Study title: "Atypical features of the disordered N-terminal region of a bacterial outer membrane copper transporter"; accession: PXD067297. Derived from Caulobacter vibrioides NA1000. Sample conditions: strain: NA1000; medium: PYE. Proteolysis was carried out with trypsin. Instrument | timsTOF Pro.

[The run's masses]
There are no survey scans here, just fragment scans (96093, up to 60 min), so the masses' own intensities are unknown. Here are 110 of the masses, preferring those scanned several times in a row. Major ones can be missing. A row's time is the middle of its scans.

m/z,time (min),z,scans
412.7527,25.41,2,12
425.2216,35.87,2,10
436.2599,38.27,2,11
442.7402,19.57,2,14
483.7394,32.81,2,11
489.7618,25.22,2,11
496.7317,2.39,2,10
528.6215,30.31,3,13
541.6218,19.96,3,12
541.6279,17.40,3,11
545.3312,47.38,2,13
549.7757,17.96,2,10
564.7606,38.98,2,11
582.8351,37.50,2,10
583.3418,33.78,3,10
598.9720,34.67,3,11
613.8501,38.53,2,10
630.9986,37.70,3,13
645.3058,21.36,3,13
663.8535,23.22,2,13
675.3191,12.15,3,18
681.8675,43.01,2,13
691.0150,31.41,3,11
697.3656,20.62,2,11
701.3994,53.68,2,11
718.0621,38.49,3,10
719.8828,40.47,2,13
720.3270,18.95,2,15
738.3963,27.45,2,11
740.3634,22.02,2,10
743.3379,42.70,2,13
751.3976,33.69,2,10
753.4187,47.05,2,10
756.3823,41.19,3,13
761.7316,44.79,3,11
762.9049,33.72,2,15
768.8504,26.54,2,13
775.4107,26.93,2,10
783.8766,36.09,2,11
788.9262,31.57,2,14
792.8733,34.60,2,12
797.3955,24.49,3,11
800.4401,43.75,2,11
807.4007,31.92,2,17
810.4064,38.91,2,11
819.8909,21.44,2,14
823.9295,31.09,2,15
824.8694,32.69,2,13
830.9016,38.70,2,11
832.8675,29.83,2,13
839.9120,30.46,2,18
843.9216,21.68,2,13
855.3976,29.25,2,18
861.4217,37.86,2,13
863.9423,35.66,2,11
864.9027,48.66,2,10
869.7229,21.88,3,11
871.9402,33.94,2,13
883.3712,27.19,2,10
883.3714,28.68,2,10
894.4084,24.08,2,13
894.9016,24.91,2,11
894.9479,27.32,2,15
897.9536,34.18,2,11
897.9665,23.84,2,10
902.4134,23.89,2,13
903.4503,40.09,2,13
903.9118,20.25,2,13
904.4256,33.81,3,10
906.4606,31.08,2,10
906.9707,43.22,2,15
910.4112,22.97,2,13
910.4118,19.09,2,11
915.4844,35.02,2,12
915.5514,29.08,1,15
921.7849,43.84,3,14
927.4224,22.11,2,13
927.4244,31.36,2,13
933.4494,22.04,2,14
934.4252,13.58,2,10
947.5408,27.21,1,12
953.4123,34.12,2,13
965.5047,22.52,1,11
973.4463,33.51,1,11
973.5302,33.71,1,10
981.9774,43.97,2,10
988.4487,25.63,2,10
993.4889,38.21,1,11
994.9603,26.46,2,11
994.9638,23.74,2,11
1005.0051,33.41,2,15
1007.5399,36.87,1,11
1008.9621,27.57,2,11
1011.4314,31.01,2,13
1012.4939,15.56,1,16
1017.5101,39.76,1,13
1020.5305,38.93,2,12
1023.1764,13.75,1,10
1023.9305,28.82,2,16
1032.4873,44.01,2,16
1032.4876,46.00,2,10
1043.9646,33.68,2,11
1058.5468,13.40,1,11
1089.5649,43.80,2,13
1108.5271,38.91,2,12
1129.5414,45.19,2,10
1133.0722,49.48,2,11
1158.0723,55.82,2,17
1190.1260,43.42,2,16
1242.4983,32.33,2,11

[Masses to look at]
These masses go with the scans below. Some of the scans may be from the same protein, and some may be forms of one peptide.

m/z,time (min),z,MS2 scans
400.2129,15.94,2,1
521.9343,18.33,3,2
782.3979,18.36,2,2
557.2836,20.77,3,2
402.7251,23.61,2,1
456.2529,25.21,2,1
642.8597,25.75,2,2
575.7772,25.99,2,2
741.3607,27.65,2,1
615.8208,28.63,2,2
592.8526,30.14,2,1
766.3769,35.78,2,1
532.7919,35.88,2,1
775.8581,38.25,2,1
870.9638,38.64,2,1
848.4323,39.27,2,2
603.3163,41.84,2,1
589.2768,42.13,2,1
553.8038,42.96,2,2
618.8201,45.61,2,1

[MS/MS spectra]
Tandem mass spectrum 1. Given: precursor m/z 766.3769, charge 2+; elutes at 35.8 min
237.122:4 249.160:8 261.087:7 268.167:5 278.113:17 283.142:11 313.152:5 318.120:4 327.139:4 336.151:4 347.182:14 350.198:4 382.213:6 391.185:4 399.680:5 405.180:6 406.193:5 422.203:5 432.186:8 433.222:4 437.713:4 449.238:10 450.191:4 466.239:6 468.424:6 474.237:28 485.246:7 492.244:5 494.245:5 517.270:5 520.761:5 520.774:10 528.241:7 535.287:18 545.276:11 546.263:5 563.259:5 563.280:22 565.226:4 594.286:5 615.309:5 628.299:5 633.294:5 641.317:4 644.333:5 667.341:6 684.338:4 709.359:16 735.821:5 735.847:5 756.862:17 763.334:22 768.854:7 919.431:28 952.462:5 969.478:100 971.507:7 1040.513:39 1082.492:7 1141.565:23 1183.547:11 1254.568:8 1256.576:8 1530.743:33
Assignment: YNITAPYGSLNYR, very likely, 90%
Protein: TonB-dependent receptor (CCNA_03096, A0A0H3CC95)
Assignments:
261.087,b2-NH3
278.113,b2
474.237,b4-H2O
485.246,y8(2+)
492.244,b4
520.761,y9(2+)
535.287,a5
545.276,b5-H2O
546.263,b5-NH3
563.280,b5
709.359,y6
952.462,y8-NH3
969.478,y8
1040.513,y9
1141.565,y10
Likely also present: YLATYGVDLC(+57.02)EAR/2 at m/z 765.87, with b4 449.238, y6 763.334, y8 919.431, y9 1082.492, y11 1254.568

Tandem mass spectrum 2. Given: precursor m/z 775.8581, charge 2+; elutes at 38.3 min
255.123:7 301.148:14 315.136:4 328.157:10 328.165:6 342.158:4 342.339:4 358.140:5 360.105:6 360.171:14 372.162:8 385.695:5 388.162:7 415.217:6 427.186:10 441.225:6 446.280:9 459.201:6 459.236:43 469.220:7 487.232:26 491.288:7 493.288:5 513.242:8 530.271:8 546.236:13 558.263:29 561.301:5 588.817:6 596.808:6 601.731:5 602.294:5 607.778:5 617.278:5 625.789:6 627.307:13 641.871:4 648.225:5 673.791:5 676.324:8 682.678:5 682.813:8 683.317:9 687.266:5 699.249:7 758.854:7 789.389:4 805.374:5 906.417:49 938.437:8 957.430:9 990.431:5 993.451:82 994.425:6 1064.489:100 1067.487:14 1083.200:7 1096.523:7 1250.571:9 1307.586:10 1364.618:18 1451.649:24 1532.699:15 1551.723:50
Assignment: VSGGWASTEDDWIK, near certain, 99%
Protein: Cysteine desulfurase (CCNA_01941, A0A0H3CAQ6)
Assignments:
301.148,b4
360.105,int(EDD)
388.162,int(SGGW)
446.280,y3
459.236,a5
469.220,b5-H2O
487.232,b5
530.271,a6
558.263,b6
561.301,y4
617.278,y10-NH3(2+)
625.789,y10(2+)
673.791,y12-H2O(2+)
676.324,y5
682.813,y12(2+)
683.317,y12(2+)+i
805.374,y6
906.417,y7
990.431,b10
993.451,y8
1064.489,y9
1250.571,y10
1307.586,y11
1364.618,y12
1451.649,y13

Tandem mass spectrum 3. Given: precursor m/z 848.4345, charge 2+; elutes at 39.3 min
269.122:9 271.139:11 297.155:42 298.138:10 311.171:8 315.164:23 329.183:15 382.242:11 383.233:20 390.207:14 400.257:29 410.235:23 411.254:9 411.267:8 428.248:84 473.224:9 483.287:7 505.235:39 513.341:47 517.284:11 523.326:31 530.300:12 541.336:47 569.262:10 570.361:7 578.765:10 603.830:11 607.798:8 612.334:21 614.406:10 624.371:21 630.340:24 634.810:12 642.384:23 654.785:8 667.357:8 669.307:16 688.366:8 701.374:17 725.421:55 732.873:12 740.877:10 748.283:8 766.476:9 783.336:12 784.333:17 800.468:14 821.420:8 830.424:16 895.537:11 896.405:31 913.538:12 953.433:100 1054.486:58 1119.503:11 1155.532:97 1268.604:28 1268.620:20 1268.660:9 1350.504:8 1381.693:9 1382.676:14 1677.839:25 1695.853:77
Assignment: GGTVLLTTGLDYDTNR, near certain, 99%
Protein: TonB-dependent receptor (CCNA_03096, A0A0H3CC95)
Assignments:
297.155,b4-H2O
315.164,b4
390.207,y3
400.257,a5
410.235,b5-H2O
428.248,b5
505.235,y4
513.341,a6
523.326,b6-H2O
541.336,b6
569.262,y10-H2O(2+)
624.371,b7-H2O
634.810,y11(2+)
642.384,b7
725.421,b8-H2O
740.877,y13(2+)
783.336,y6
895.537,b10-H2O
896.405,y7
913.538,b10
953.433,y8
1054.486,y9
1155.532,y10
1268.604,y11
1381.693,y12
1695.853,precursor

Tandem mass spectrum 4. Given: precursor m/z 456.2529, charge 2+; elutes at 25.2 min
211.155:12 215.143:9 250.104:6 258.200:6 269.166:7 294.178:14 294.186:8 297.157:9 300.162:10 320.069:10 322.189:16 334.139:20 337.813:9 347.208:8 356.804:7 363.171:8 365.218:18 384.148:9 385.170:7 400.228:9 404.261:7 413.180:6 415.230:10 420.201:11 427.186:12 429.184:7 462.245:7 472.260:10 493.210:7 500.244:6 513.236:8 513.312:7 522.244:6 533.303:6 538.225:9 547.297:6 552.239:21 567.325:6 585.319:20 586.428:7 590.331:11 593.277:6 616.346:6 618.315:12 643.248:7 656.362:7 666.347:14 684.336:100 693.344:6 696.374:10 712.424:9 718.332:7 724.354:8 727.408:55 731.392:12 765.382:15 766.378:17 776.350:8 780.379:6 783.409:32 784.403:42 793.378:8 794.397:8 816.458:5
Assignment: KVGFDAFK, very likely, 95%
Protein: TonB-dependent receptor (CCNA_03096, A0A0H3CC95)
Assignments:
294.178,y2
334.139,int(FDA)
347.208,y3-H2O
365.218,y3
415.230,b4-NH3
547.297,b5
590.331,a6
618.315,b6
684.336,y6
765.382,b7
766.378,y7-NH3
783.409,y7

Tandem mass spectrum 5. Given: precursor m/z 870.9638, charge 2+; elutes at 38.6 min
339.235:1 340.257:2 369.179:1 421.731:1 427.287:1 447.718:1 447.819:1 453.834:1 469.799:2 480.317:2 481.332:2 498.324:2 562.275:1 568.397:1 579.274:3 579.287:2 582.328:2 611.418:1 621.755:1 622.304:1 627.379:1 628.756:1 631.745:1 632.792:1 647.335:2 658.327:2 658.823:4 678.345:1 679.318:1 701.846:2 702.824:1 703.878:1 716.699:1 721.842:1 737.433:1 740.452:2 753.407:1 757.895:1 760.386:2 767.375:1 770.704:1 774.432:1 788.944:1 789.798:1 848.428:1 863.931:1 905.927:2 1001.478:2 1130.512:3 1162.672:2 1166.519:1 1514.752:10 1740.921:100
Assignment: IIISAIEHDAVMETAK, near certain, 99%
Protein: Cysteine desulfurase (CCNA_01941, A0A0H3CAQ6)
Assignments:
340.257,b3
427.287,b4
480.317,b5-H2O
498.324,b5
579.287,y5
611.418,b6
622.304,y11(2+)
647.335,b12(2+)
678.345,y6
740.452,b7
757.895,y14(2+)
1001.478,y9
1130.512,y10
1514.752,y14
1740.921,precursor

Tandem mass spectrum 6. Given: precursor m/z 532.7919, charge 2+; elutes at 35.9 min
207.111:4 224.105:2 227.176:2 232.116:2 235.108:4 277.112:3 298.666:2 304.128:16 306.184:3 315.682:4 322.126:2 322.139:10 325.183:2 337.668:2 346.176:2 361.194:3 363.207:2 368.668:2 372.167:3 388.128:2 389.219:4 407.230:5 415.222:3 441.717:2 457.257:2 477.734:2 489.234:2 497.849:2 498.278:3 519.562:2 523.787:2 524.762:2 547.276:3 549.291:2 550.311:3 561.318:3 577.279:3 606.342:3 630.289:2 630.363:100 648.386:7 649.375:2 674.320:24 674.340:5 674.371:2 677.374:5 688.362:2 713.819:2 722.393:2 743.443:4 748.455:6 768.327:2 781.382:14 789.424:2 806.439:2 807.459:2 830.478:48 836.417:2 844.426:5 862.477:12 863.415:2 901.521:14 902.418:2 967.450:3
Assignment: none found

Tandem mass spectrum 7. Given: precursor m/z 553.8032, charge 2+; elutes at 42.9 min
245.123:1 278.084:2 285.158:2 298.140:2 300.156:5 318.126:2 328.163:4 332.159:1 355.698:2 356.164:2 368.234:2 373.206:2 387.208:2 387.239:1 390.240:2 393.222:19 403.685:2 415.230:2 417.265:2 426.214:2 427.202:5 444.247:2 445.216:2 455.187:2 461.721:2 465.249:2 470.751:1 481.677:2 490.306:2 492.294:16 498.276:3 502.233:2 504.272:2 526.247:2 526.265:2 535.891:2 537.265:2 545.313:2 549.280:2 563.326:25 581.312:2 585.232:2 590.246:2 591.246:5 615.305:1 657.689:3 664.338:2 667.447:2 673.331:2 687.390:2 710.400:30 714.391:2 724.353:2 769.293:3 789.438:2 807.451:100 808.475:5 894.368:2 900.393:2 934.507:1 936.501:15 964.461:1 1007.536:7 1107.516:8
Assignment: VAEPFAVFAR, near certain, 99%
Protein: TonB-dependent receptor (CCNA_03096, A0A0H3CC95)
Assignments:
298.140,int(AEP)
300.156,b3
355.698,y6(2+)
393.222,y3
465.249,int(FAVF)
492.294,y4
504.272,y9(2+)
526.265,b5-H2O
563.326,y5
615.305,b6
710.400,y6
714.391,b7
807.451,y7
936.501,y8
1007.536,y9

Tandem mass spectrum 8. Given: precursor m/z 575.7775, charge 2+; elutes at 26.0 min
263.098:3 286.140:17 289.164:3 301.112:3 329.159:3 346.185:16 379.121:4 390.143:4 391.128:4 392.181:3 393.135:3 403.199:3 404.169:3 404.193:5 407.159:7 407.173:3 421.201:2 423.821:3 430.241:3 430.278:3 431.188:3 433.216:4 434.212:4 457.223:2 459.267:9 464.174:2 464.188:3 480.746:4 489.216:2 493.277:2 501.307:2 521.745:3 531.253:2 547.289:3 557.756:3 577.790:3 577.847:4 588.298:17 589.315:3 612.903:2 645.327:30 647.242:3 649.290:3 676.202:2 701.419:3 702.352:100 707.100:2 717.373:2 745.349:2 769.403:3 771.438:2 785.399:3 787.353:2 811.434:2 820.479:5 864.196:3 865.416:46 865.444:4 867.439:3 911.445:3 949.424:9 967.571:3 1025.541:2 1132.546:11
Assignment: GDLYGADLGGGR, near certain, 99%
Protein: TonB-dependent receptor (CCNA_03096, A0A0H3CC95)
Assignments:
286.140,b3
289.164,y3
329.159,y4-NH3
346.185,y4
392.181,int(DLY)
431.188,b4-H2O
433.216,y9(2+)
459.267,y5
480.746,y10-H2O(2+)
645.327,y7
702.352,y8
787.353,b8-H2O
865.416,y9

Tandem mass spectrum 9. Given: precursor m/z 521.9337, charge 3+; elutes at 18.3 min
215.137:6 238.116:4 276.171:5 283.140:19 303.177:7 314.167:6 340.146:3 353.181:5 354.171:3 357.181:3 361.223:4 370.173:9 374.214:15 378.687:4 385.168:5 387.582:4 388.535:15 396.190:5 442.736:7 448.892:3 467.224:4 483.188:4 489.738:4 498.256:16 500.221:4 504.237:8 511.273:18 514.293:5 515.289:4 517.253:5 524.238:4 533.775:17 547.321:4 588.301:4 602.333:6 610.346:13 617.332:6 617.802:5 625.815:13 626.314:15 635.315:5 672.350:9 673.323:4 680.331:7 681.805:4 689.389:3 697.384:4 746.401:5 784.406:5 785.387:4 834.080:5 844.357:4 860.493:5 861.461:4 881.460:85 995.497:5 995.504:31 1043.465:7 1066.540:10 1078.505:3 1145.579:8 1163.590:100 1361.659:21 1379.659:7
Assignment: ALESPANPSSVHAAGR, near certain, 99%
Protein: Cysteine desulfurase (CCNA_01941, A0A0H3CAQ6)
Assignments:
283.140,int(PAN)
303.177,y3
314.167,b3
370.173,int(SPAN)
374.214,y4
467.224,int(PANPS)
489.738,y10-NH3(2+)
498.256,b5
511.273,y5
533.775,y11(2+)
610.346,y6
625.815,y13(2+)
626.314,y13(2+)+i
784.406,y8
881.460,y9
995.504,y10
1066.540,y11
1145.579,y12-H2O
1163.590,y12
1361.659,y14-H2O
1379.659,y14

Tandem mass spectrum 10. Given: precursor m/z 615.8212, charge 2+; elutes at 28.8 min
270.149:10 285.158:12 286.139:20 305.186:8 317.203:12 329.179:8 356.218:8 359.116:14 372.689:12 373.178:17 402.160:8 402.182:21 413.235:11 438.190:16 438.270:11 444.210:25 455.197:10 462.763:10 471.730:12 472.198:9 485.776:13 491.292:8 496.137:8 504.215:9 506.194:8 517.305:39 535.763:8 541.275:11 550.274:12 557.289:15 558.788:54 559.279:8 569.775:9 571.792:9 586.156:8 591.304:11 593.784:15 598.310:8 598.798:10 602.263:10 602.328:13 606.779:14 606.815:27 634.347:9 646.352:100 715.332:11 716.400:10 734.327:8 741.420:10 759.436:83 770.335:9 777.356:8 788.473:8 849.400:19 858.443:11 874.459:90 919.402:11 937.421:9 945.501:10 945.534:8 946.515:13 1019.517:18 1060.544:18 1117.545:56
Assignment: IGDADLETLQR, near certain, 99%
Protein: Histidine ammonia-lyase (hutH, B8H2S1)
Assignments:
286.139,b3
444.210,a5
472.198,b5
517.305,y4
550.274,y10-H2O(2+)
559.279,y10(2+)
606.815,precursor-H2O(2+)
646.352,y5
741.420,y6-H2O
759.436,y6
874.459,y7
945.501,y8
1060.544,y9
1117.545,y10

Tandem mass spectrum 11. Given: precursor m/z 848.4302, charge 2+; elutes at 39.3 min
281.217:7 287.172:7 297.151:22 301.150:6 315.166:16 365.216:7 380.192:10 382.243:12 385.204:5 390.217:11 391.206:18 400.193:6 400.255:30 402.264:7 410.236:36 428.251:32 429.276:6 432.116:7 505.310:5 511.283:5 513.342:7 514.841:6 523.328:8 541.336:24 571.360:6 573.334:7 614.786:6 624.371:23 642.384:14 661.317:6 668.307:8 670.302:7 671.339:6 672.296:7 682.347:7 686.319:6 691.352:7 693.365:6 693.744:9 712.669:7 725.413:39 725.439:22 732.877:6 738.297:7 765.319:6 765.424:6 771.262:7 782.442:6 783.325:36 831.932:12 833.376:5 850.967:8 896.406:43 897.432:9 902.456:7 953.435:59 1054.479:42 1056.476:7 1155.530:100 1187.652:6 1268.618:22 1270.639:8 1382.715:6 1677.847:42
The same precursor as scan 3 and at about the same time. The peaks in common include that scan's b6, b7, y6, y7, y8, y9, y10 and y11.
Assignment: GGTVLLTTGLDYDTNR, near certain, 99%
Protein: TonB-dependent receptor (CCNA_03096, A0A0H3CC95)
Assignments:
287.172,a4
297.151,b4-H2O
315.166,b4
400.255,a5
410.236,b5-H2O
428.251,b5
513.342,a6
523.328,b6-H2O
541.336,b6
624.371,b7-H2O
642.384,b7
668.307,y5
682.347,y12-H2O(2+)
691.352,y12(2+)
725.413,b8-H2O
765.319,y6-H2O
782.442,b9-H2O
783.325,y6
896.406,y7
953.435,y8
1054.479,y9
1155.530,y10
1268.618,y11

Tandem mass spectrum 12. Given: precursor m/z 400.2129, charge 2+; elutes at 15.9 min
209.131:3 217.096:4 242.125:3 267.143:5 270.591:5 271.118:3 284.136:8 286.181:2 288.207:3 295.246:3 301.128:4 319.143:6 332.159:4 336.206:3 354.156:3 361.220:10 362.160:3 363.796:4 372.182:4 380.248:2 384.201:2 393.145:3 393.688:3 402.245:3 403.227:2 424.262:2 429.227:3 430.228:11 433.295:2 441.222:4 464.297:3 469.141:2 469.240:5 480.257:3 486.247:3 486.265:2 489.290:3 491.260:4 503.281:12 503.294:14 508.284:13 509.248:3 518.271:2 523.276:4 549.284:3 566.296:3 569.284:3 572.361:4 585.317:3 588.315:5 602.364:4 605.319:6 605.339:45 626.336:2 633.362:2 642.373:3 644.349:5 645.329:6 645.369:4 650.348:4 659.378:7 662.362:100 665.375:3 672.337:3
Assignment: HGPFSVR, near certain, 98%
Protein: TonB-dependent receptor (CCNA_03096, A0A0H3CC95)
Assignments:
332.159,int(PFS)
361.220,y3
491.260,y4-NH3
508.284,y4
588.315,y5-NH3
605.339,y5
644.349,y6-H2O
645.329,y6-NH3
662.362,y6

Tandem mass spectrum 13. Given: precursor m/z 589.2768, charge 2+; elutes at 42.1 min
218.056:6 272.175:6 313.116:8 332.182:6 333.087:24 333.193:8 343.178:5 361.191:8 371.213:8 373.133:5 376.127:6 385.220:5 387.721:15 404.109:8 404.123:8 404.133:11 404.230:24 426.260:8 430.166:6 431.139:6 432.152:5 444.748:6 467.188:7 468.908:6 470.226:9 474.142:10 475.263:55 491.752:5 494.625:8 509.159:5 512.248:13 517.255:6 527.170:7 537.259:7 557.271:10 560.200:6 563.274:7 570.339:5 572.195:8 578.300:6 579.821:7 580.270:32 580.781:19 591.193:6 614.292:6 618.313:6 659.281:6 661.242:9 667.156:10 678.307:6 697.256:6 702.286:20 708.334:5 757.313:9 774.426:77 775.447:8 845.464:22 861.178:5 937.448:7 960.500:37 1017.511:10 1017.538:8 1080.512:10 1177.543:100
Assignment: C(+57.02)GDAWLAAWK, near certain, 99%
Protein: Cysteine desulfurase (CCNA_01941, A0A0H3CAQ6)
Assignments:
218.056,b2
333.087,b3
333.193,y2
376.127,a4
387.721,y6(2+)
404.123,b4
404.230,y3
475.263,y4
572.195,b5-H2O
580.270,precursor-H2O(2+)
774.426,y6
845.464,y7
960.500,y8
1017.511,y9
1177.543,precursor

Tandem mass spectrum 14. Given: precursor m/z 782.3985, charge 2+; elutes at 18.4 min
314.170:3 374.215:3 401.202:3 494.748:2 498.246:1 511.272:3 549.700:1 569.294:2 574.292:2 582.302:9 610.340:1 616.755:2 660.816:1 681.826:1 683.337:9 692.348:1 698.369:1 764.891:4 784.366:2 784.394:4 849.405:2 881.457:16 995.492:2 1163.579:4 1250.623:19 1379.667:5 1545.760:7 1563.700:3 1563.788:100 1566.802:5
Same neutral mass as scan 9, at another charge and at about the same time. Recurring here: scan 9's y4, y5, y6, y8, y9, y10, y12 and y14.
Assignment: ALESPANPSSVHAAGR, near certain, 99%
Protein: Cysteine desulfurase (CCNA_01941, A0A0H3CAQ6)
Assignments:
314.170,b3
374.215,y4
401.202,b4
498.246,b5
511.272,y5
569.294,b6
582.302,y12(2+)
610.340,y6
681.826,y14-NH3(2+)
683.337,b7
784.394,y8
849.405,b9-H2O
881.457,y9
995.492,y10
1163.579,y12
1250.623,y13
1379.667,y14
1563.788,precursor

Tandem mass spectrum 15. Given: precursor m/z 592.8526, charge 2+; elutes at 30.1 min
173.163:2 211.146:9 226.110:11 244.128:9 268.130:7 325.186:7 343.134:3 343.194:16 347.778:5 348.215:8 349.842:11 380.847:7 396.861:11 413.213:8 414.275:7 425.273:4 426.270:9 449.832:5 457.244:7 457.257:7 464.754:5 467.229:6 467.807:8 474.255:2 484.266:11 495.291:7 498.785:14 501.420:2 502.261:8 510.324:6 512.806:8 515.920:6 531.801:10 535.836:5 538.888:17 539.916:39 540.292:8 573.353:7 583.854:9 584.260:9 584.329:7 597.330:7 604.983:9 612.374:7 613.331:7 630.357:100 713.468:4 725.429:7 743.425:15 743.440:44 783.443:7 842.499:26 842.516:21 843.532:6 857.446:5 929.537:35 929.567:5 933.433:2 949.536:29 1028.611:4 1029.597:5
Assignment: GVVSVIGVQQAK, near certain, 99%
Protein: Sorbitol dehydrogenase (CCNA_02929, A0A0H3CDG6)
Assignments:
325.186,b4-H2O
343.194,b4
413.213,int(GVQQ)
457.244,y4-NH3
583.854,precursor-H2O(2+)
584.329,precursor-NH3(2+)
612.374,b7
613.331,y6-NH3
630.357,y6
743.440,y7
842.516,y8
929.537,y9
949.536,b10-H2O
1028.611,y10

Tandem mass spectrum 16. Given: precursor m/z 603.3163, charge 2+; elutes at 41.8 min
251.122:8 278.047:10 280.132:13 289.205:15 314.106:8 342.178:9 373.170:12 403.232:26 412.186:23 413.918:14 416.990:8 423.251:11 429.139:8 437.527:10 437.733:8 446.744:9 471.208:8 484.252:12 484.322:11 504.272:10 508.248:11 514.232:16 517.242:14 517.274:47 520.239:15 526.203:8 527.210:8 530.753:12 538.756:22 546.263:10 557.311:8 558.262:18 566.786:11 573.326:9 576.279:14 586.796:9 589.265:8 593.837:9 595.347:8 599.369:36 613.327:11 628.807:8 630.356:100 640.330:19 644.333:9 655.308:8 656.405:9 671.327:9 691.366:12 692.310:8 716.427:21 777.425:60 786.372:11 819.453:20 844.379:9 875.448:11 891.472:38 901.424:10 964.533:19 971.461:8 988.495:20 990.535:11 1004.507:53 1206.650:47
Assignment: SLNNFINDLR, near certain, 99%
Protein: TonB-dependent receptor (CCNA_03096, A0A0H3CC95)
Assignments:
342.178,int(LNN)
403.232,y3
412.186,b4-NH3
517.274,y4
558.262,b5-H2O
576.279,b5
613.327,y5-NH3
630.356,y5
777.425,y6
786.372,b7-NH3
891.472,y7
988.495,y8-NH3

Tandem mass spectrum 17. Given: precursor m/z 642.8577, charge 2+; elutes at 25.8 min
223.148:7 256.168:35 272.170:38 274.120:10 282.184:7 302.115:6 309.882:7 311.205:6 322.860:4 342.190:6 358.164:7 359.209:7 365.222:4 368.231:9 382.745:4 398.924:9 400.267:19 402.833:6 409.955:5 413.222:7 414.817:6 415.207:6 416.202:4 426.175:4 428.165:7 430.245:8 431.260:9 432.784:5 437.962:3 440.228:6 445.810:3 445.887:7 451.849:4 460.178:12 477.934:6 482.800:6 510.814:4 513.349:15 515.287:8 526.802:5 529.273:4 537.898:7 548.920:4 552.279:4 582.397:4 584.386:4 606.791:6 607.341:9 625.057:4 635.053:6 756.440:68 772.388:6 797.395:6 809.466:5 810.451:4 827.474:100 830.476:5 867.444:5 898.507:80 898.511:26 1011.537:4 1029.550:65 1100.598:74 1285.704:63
Assignment: ALAMAADGALKPR, near certain, 99%
Protein: protein O-GlcNAc transferase (CCNA_03834, A0A0H3CG57)
Assignments:
256.168,b3
272.170,y2
274.120,int(AMA)
400.267,y3
440.228,b5-H2O
513.349,y4
515.287,y10(2+)
529.273,b6
584.386,y5
607.341,y12(2+)
756.440,y7
809.466,y8-H2O
810.451,y8-NH3
827.474,y8
867.444,b10-H2O
898.511,y9
1011.537,y10-H2O
1029.550,y10
1100.598,y11

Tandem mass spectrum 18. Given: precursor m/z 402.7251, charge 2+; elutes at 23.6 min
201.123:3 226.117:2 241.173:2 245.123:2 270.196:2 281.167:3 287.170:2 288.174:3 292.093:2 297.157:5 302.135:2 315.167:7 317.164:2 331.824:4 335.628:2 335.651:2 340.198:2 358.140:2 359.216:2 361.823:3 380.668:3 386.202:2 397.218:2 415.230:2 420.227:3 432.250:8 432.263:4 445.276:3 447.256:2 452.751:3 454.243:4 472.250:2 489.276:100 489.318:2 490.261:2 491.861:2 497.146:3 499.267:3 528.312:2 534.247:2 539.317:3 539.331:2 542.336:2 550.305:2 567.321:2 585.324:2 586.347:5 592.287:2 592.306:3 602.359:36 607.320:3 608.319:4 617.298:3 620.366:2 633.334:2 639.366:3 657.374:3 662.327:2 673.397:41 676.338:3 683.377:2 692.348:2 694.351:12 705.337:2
Assignment: MAIGGSLR, near certain, 98%
Protein: TonB-dependent receptor (CCNA_03096, A0A0H3CC95)
Assignments:
201.123,int(SL)
288.174,a3
315.167,int(IGGS)
415.230,y4-NH3
432.250,y4
472.250,y5-NH3
489.276,y5
585.324,y6-NH3
602.359,y6
673.397,y7

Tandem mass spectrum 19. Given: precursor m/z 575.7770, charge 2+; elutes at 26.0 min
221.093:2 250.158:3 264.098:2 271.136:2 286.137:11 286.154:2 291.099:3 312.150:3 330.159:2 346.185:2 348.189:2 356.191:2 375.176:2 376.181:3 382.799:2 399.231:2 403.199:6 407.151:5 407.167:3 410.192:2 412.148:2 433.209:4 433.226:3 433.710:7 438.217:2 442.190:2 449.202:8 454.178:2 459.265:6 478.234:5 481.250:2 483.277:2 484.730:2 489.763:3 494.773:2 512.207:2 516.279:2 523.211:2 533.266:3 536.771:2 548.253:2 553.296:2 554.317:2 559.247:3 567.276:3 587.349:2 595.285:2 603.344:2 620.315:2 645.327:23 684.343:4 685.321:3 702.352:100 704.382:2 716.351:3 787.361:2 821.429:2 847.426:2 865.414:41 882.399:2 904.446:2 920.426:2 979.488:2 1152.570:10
Same precursor as scan 8 and at about the same time. The peaks in common include scan 8's b3, y4, y5, y7, y8, y9 and y9(2+).
Assignment: GDLYGADLGGGR, near certain, 99%
Protein: TonB-dependent receptor (CCNA_03096, A0A0H3CC95)
Assignments:
221.093,int(YG)
286.137,b3
346.185,y4
433.209,y9(2+)
449.202,b4
459.265,y5
559.247,b6-H2O
645.327,y7
684.343,y8-H2O
685.321,y8-NH3
702.352,y8
787.361,b8-H2O
865.414,y9

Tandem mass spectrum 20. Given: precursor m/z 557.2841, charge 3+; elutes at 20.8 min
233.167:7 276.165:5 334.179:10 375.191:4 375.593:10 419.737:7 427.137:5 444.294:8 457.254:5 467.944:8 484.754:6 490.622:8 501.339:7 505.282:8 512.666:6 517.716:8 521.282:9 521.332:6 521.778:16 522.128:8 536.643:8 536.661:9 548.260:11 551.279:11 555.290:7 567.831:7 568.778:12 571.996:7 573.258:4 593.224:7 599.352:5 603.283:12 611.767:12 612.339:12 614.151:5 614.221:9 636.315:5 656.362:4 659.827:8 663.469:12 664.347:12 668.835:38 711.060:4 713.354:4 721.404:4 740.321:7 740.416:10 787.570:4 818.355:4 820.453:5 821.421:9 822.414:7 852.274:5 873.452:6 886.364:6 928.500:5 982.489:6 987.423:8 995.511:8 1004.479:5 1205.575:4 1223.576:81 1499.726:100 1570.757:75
Assignment: VAYLSSDLHEHATAR, very likely, 90%
Protein: protein O-GlcNAc transferase (CCNA_03834, A0A0H3CG57)
Assignments:
334.179,b3
484.754,b9-H2O(2+)
551.279,precursor-H2O(3+)
568.778,y10(2+)
603.283,y11-H2O(2+)
659.827,y12-H2O(2+)
668.835,y12(2+)
1205.575,y11-H2O
1223.576,y11
1499.726,y13
1570.757,y14

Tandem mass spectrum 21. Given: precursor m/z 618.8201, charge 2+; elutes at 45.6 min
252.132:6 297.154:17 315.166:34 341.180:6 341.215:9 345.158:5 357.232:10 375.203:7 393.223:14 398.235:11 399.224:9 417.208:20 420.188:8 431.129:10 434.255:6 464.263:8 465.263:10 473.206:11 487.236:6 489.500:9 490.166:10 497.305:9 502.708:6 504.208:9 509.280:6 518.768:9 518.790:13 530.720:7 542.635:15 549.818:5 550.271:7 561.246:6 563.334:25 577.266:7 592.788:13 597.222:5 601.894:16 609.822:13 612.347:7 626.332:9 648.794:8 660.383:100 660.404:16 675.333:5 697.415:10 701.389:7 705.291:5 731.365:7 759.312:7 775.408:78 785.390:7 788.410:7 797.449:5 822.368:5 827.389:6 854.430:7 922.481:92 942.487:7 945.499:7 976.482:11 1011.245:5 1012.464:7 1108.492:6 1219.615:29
Assignment: SNLFDPVAFAR, near certain, 99%
Protein: protein O-GlcNAc transferase (CCNA_03834, A0A0H3CG57)
Assignments:
297.154,b3-H2O
315.166,b3
375.203,int(NLF)
393.223,y3
464.263,y4
509.280,y9-H2O(2+)
563.334,y5
577.266,b5
609.822,precursor-H2O(2+)
660.383,y6
775.408,y7
827.389,b8-NH3
922.481,y8

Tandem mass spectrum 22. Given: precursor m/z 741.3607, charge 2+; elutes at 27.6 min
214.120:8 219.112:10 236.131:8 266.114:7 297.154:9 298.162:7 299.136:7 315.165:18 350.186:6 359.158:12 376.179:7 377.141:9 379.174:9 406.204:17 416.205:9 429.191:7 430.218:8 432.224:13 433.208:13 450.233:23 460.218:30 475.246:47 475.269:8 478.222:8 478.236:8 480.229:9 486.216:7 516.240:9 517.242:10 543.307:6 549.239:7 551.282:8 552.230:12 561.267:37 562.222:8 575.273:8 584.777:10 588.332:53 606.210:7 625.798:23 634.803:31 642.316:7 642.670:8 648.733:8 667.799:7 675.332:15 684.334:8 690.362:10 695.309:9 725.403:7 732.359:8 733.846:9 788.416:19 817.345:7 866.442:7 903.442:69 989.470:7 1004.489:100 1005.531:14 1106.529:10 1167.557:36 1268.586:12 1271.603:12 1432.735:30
Assignment: GGVTYTDAELVNDK, near certain, 99%
Protein: TonB-dependent receptor (CCNA_03096, A0A0H3CC95)
Assignments:
214.120,b3
297.154,b4-H2O
315.165,b4
359.158,y3-NH3
376.179,y3
450.233,a5
460.218,b5-H2O
475.246,y4
478.236,b5
561.267,b6-H2O
575.273,y10-H2O(2+)
588.332,y5
625.798,y11-H2O(2+)
634.803,y11(2+)
675.332,y12-H2O(2+)
684.334,y12(2+)
732.359,precursor-H2O(2+)
788.416,y7
903.442,y8
989.470,b10-H2O
1004.489,y9
1106.529,b11
1167.557,y10
1268.586,y11

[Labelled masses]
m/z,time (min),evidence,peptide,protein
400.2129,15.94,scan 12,HGPFSVR,TonB-dependent receptor (A0A0H3CC95)
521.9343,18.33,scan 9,ALESPANPSSVHAAGR,Cysteine desulfurase (A0A0H3CAQ6)
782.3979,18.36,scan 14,ALESPANPSSVHAAGR,Cysteine desulfurase (A0A0H3CAQ6)
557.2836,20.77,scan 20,VAYLSSDLHEHATAR,protein O-GlcNAc transferase (A0A0H3CG57)
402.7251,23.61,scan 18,MAIGGSLR,TonB-dependent receptor (A0A0H3CC95)
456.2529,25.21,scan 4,KVGFDAFK,TonB-dependent receptor (A0A0H3CC95)
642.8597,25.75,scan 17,ALAMAADGALKPR,protein O-GlcNAc transferase (A0A0H3CG57)
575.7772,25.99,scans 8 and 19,GDLYGADLGGGR,TonB-dependent receptor (A0A0H3CC95)
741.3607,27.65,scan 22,GGVTYTDAELVNDK,TonB-dependent receptor (A0A0H3CC95)
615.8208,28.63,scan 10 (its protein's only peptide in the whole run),IGDADLETLQR,hutH (rests on one peptide)
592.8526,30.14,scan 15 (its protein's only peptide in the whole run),GVVSVIGVQQAK,Sorbitol dehydrogenase (A0A0H3CDG6) (rests on one peptide)
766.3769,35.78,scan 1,YNITAPYGSLNYR,TonB-dependent receptor (A0A0H3CC95)
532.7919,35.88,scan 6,not assigned,-
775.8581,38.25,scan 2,VSGGWASTEDDWIK,Cysteine desulfurase (A0A0H3CAQ6)
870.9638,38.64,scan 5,IIISAIEHDAVMETAK,Cysteine desulfurase (A0A0H3CAQ6)
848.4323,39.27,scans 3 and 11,GGTVLLTTGLDYDTNR,TonB-dependent receptor (A0A0H3CC95)
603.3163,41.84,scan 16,SLNNFINDLR,TonB-dependent receptor (A0A0H3CC95)
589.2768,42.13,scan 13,C(+57.02)GDAWLAAWK,Cysteine desulfurase (A0A0H3CAQ6)
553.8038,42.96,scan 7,VAEPFAVFAR,TonB-dependent receptor (A0A0H3CC95)
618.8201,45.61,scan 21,SNLFDPVAFAR,protein O-GlcNAc transferase (A0A0H3CG57)

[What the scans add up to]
- Scans 1, 3, 4, 7, 8, 11, 12, 16, 18, 19 and 22: 9 peptides of TonB-dependent receptor (CCNA_03096, A0A0H3CC95). These scans cover residues 184-199, 228-235, 415-424, 506-518, 522-529, 537-548, 597-606 and 695-715 of its 831 residues.
- Scans 2, 5, 9, 13 and 14: 4 peptides of Cysteine desulfurase (CCNA_01941, A0A0H3CAQ6). These scans cover residues 29-44, 93-108 and 346-369 of its 379 residues.
- Scans 17, 20 and 21: 3 peptides of protein O-GlcNAc transferase (CCNA_03834, A0A0H3CG57). These scans cover residues 249-263, 554-566 and 574-584 of its 596 residues.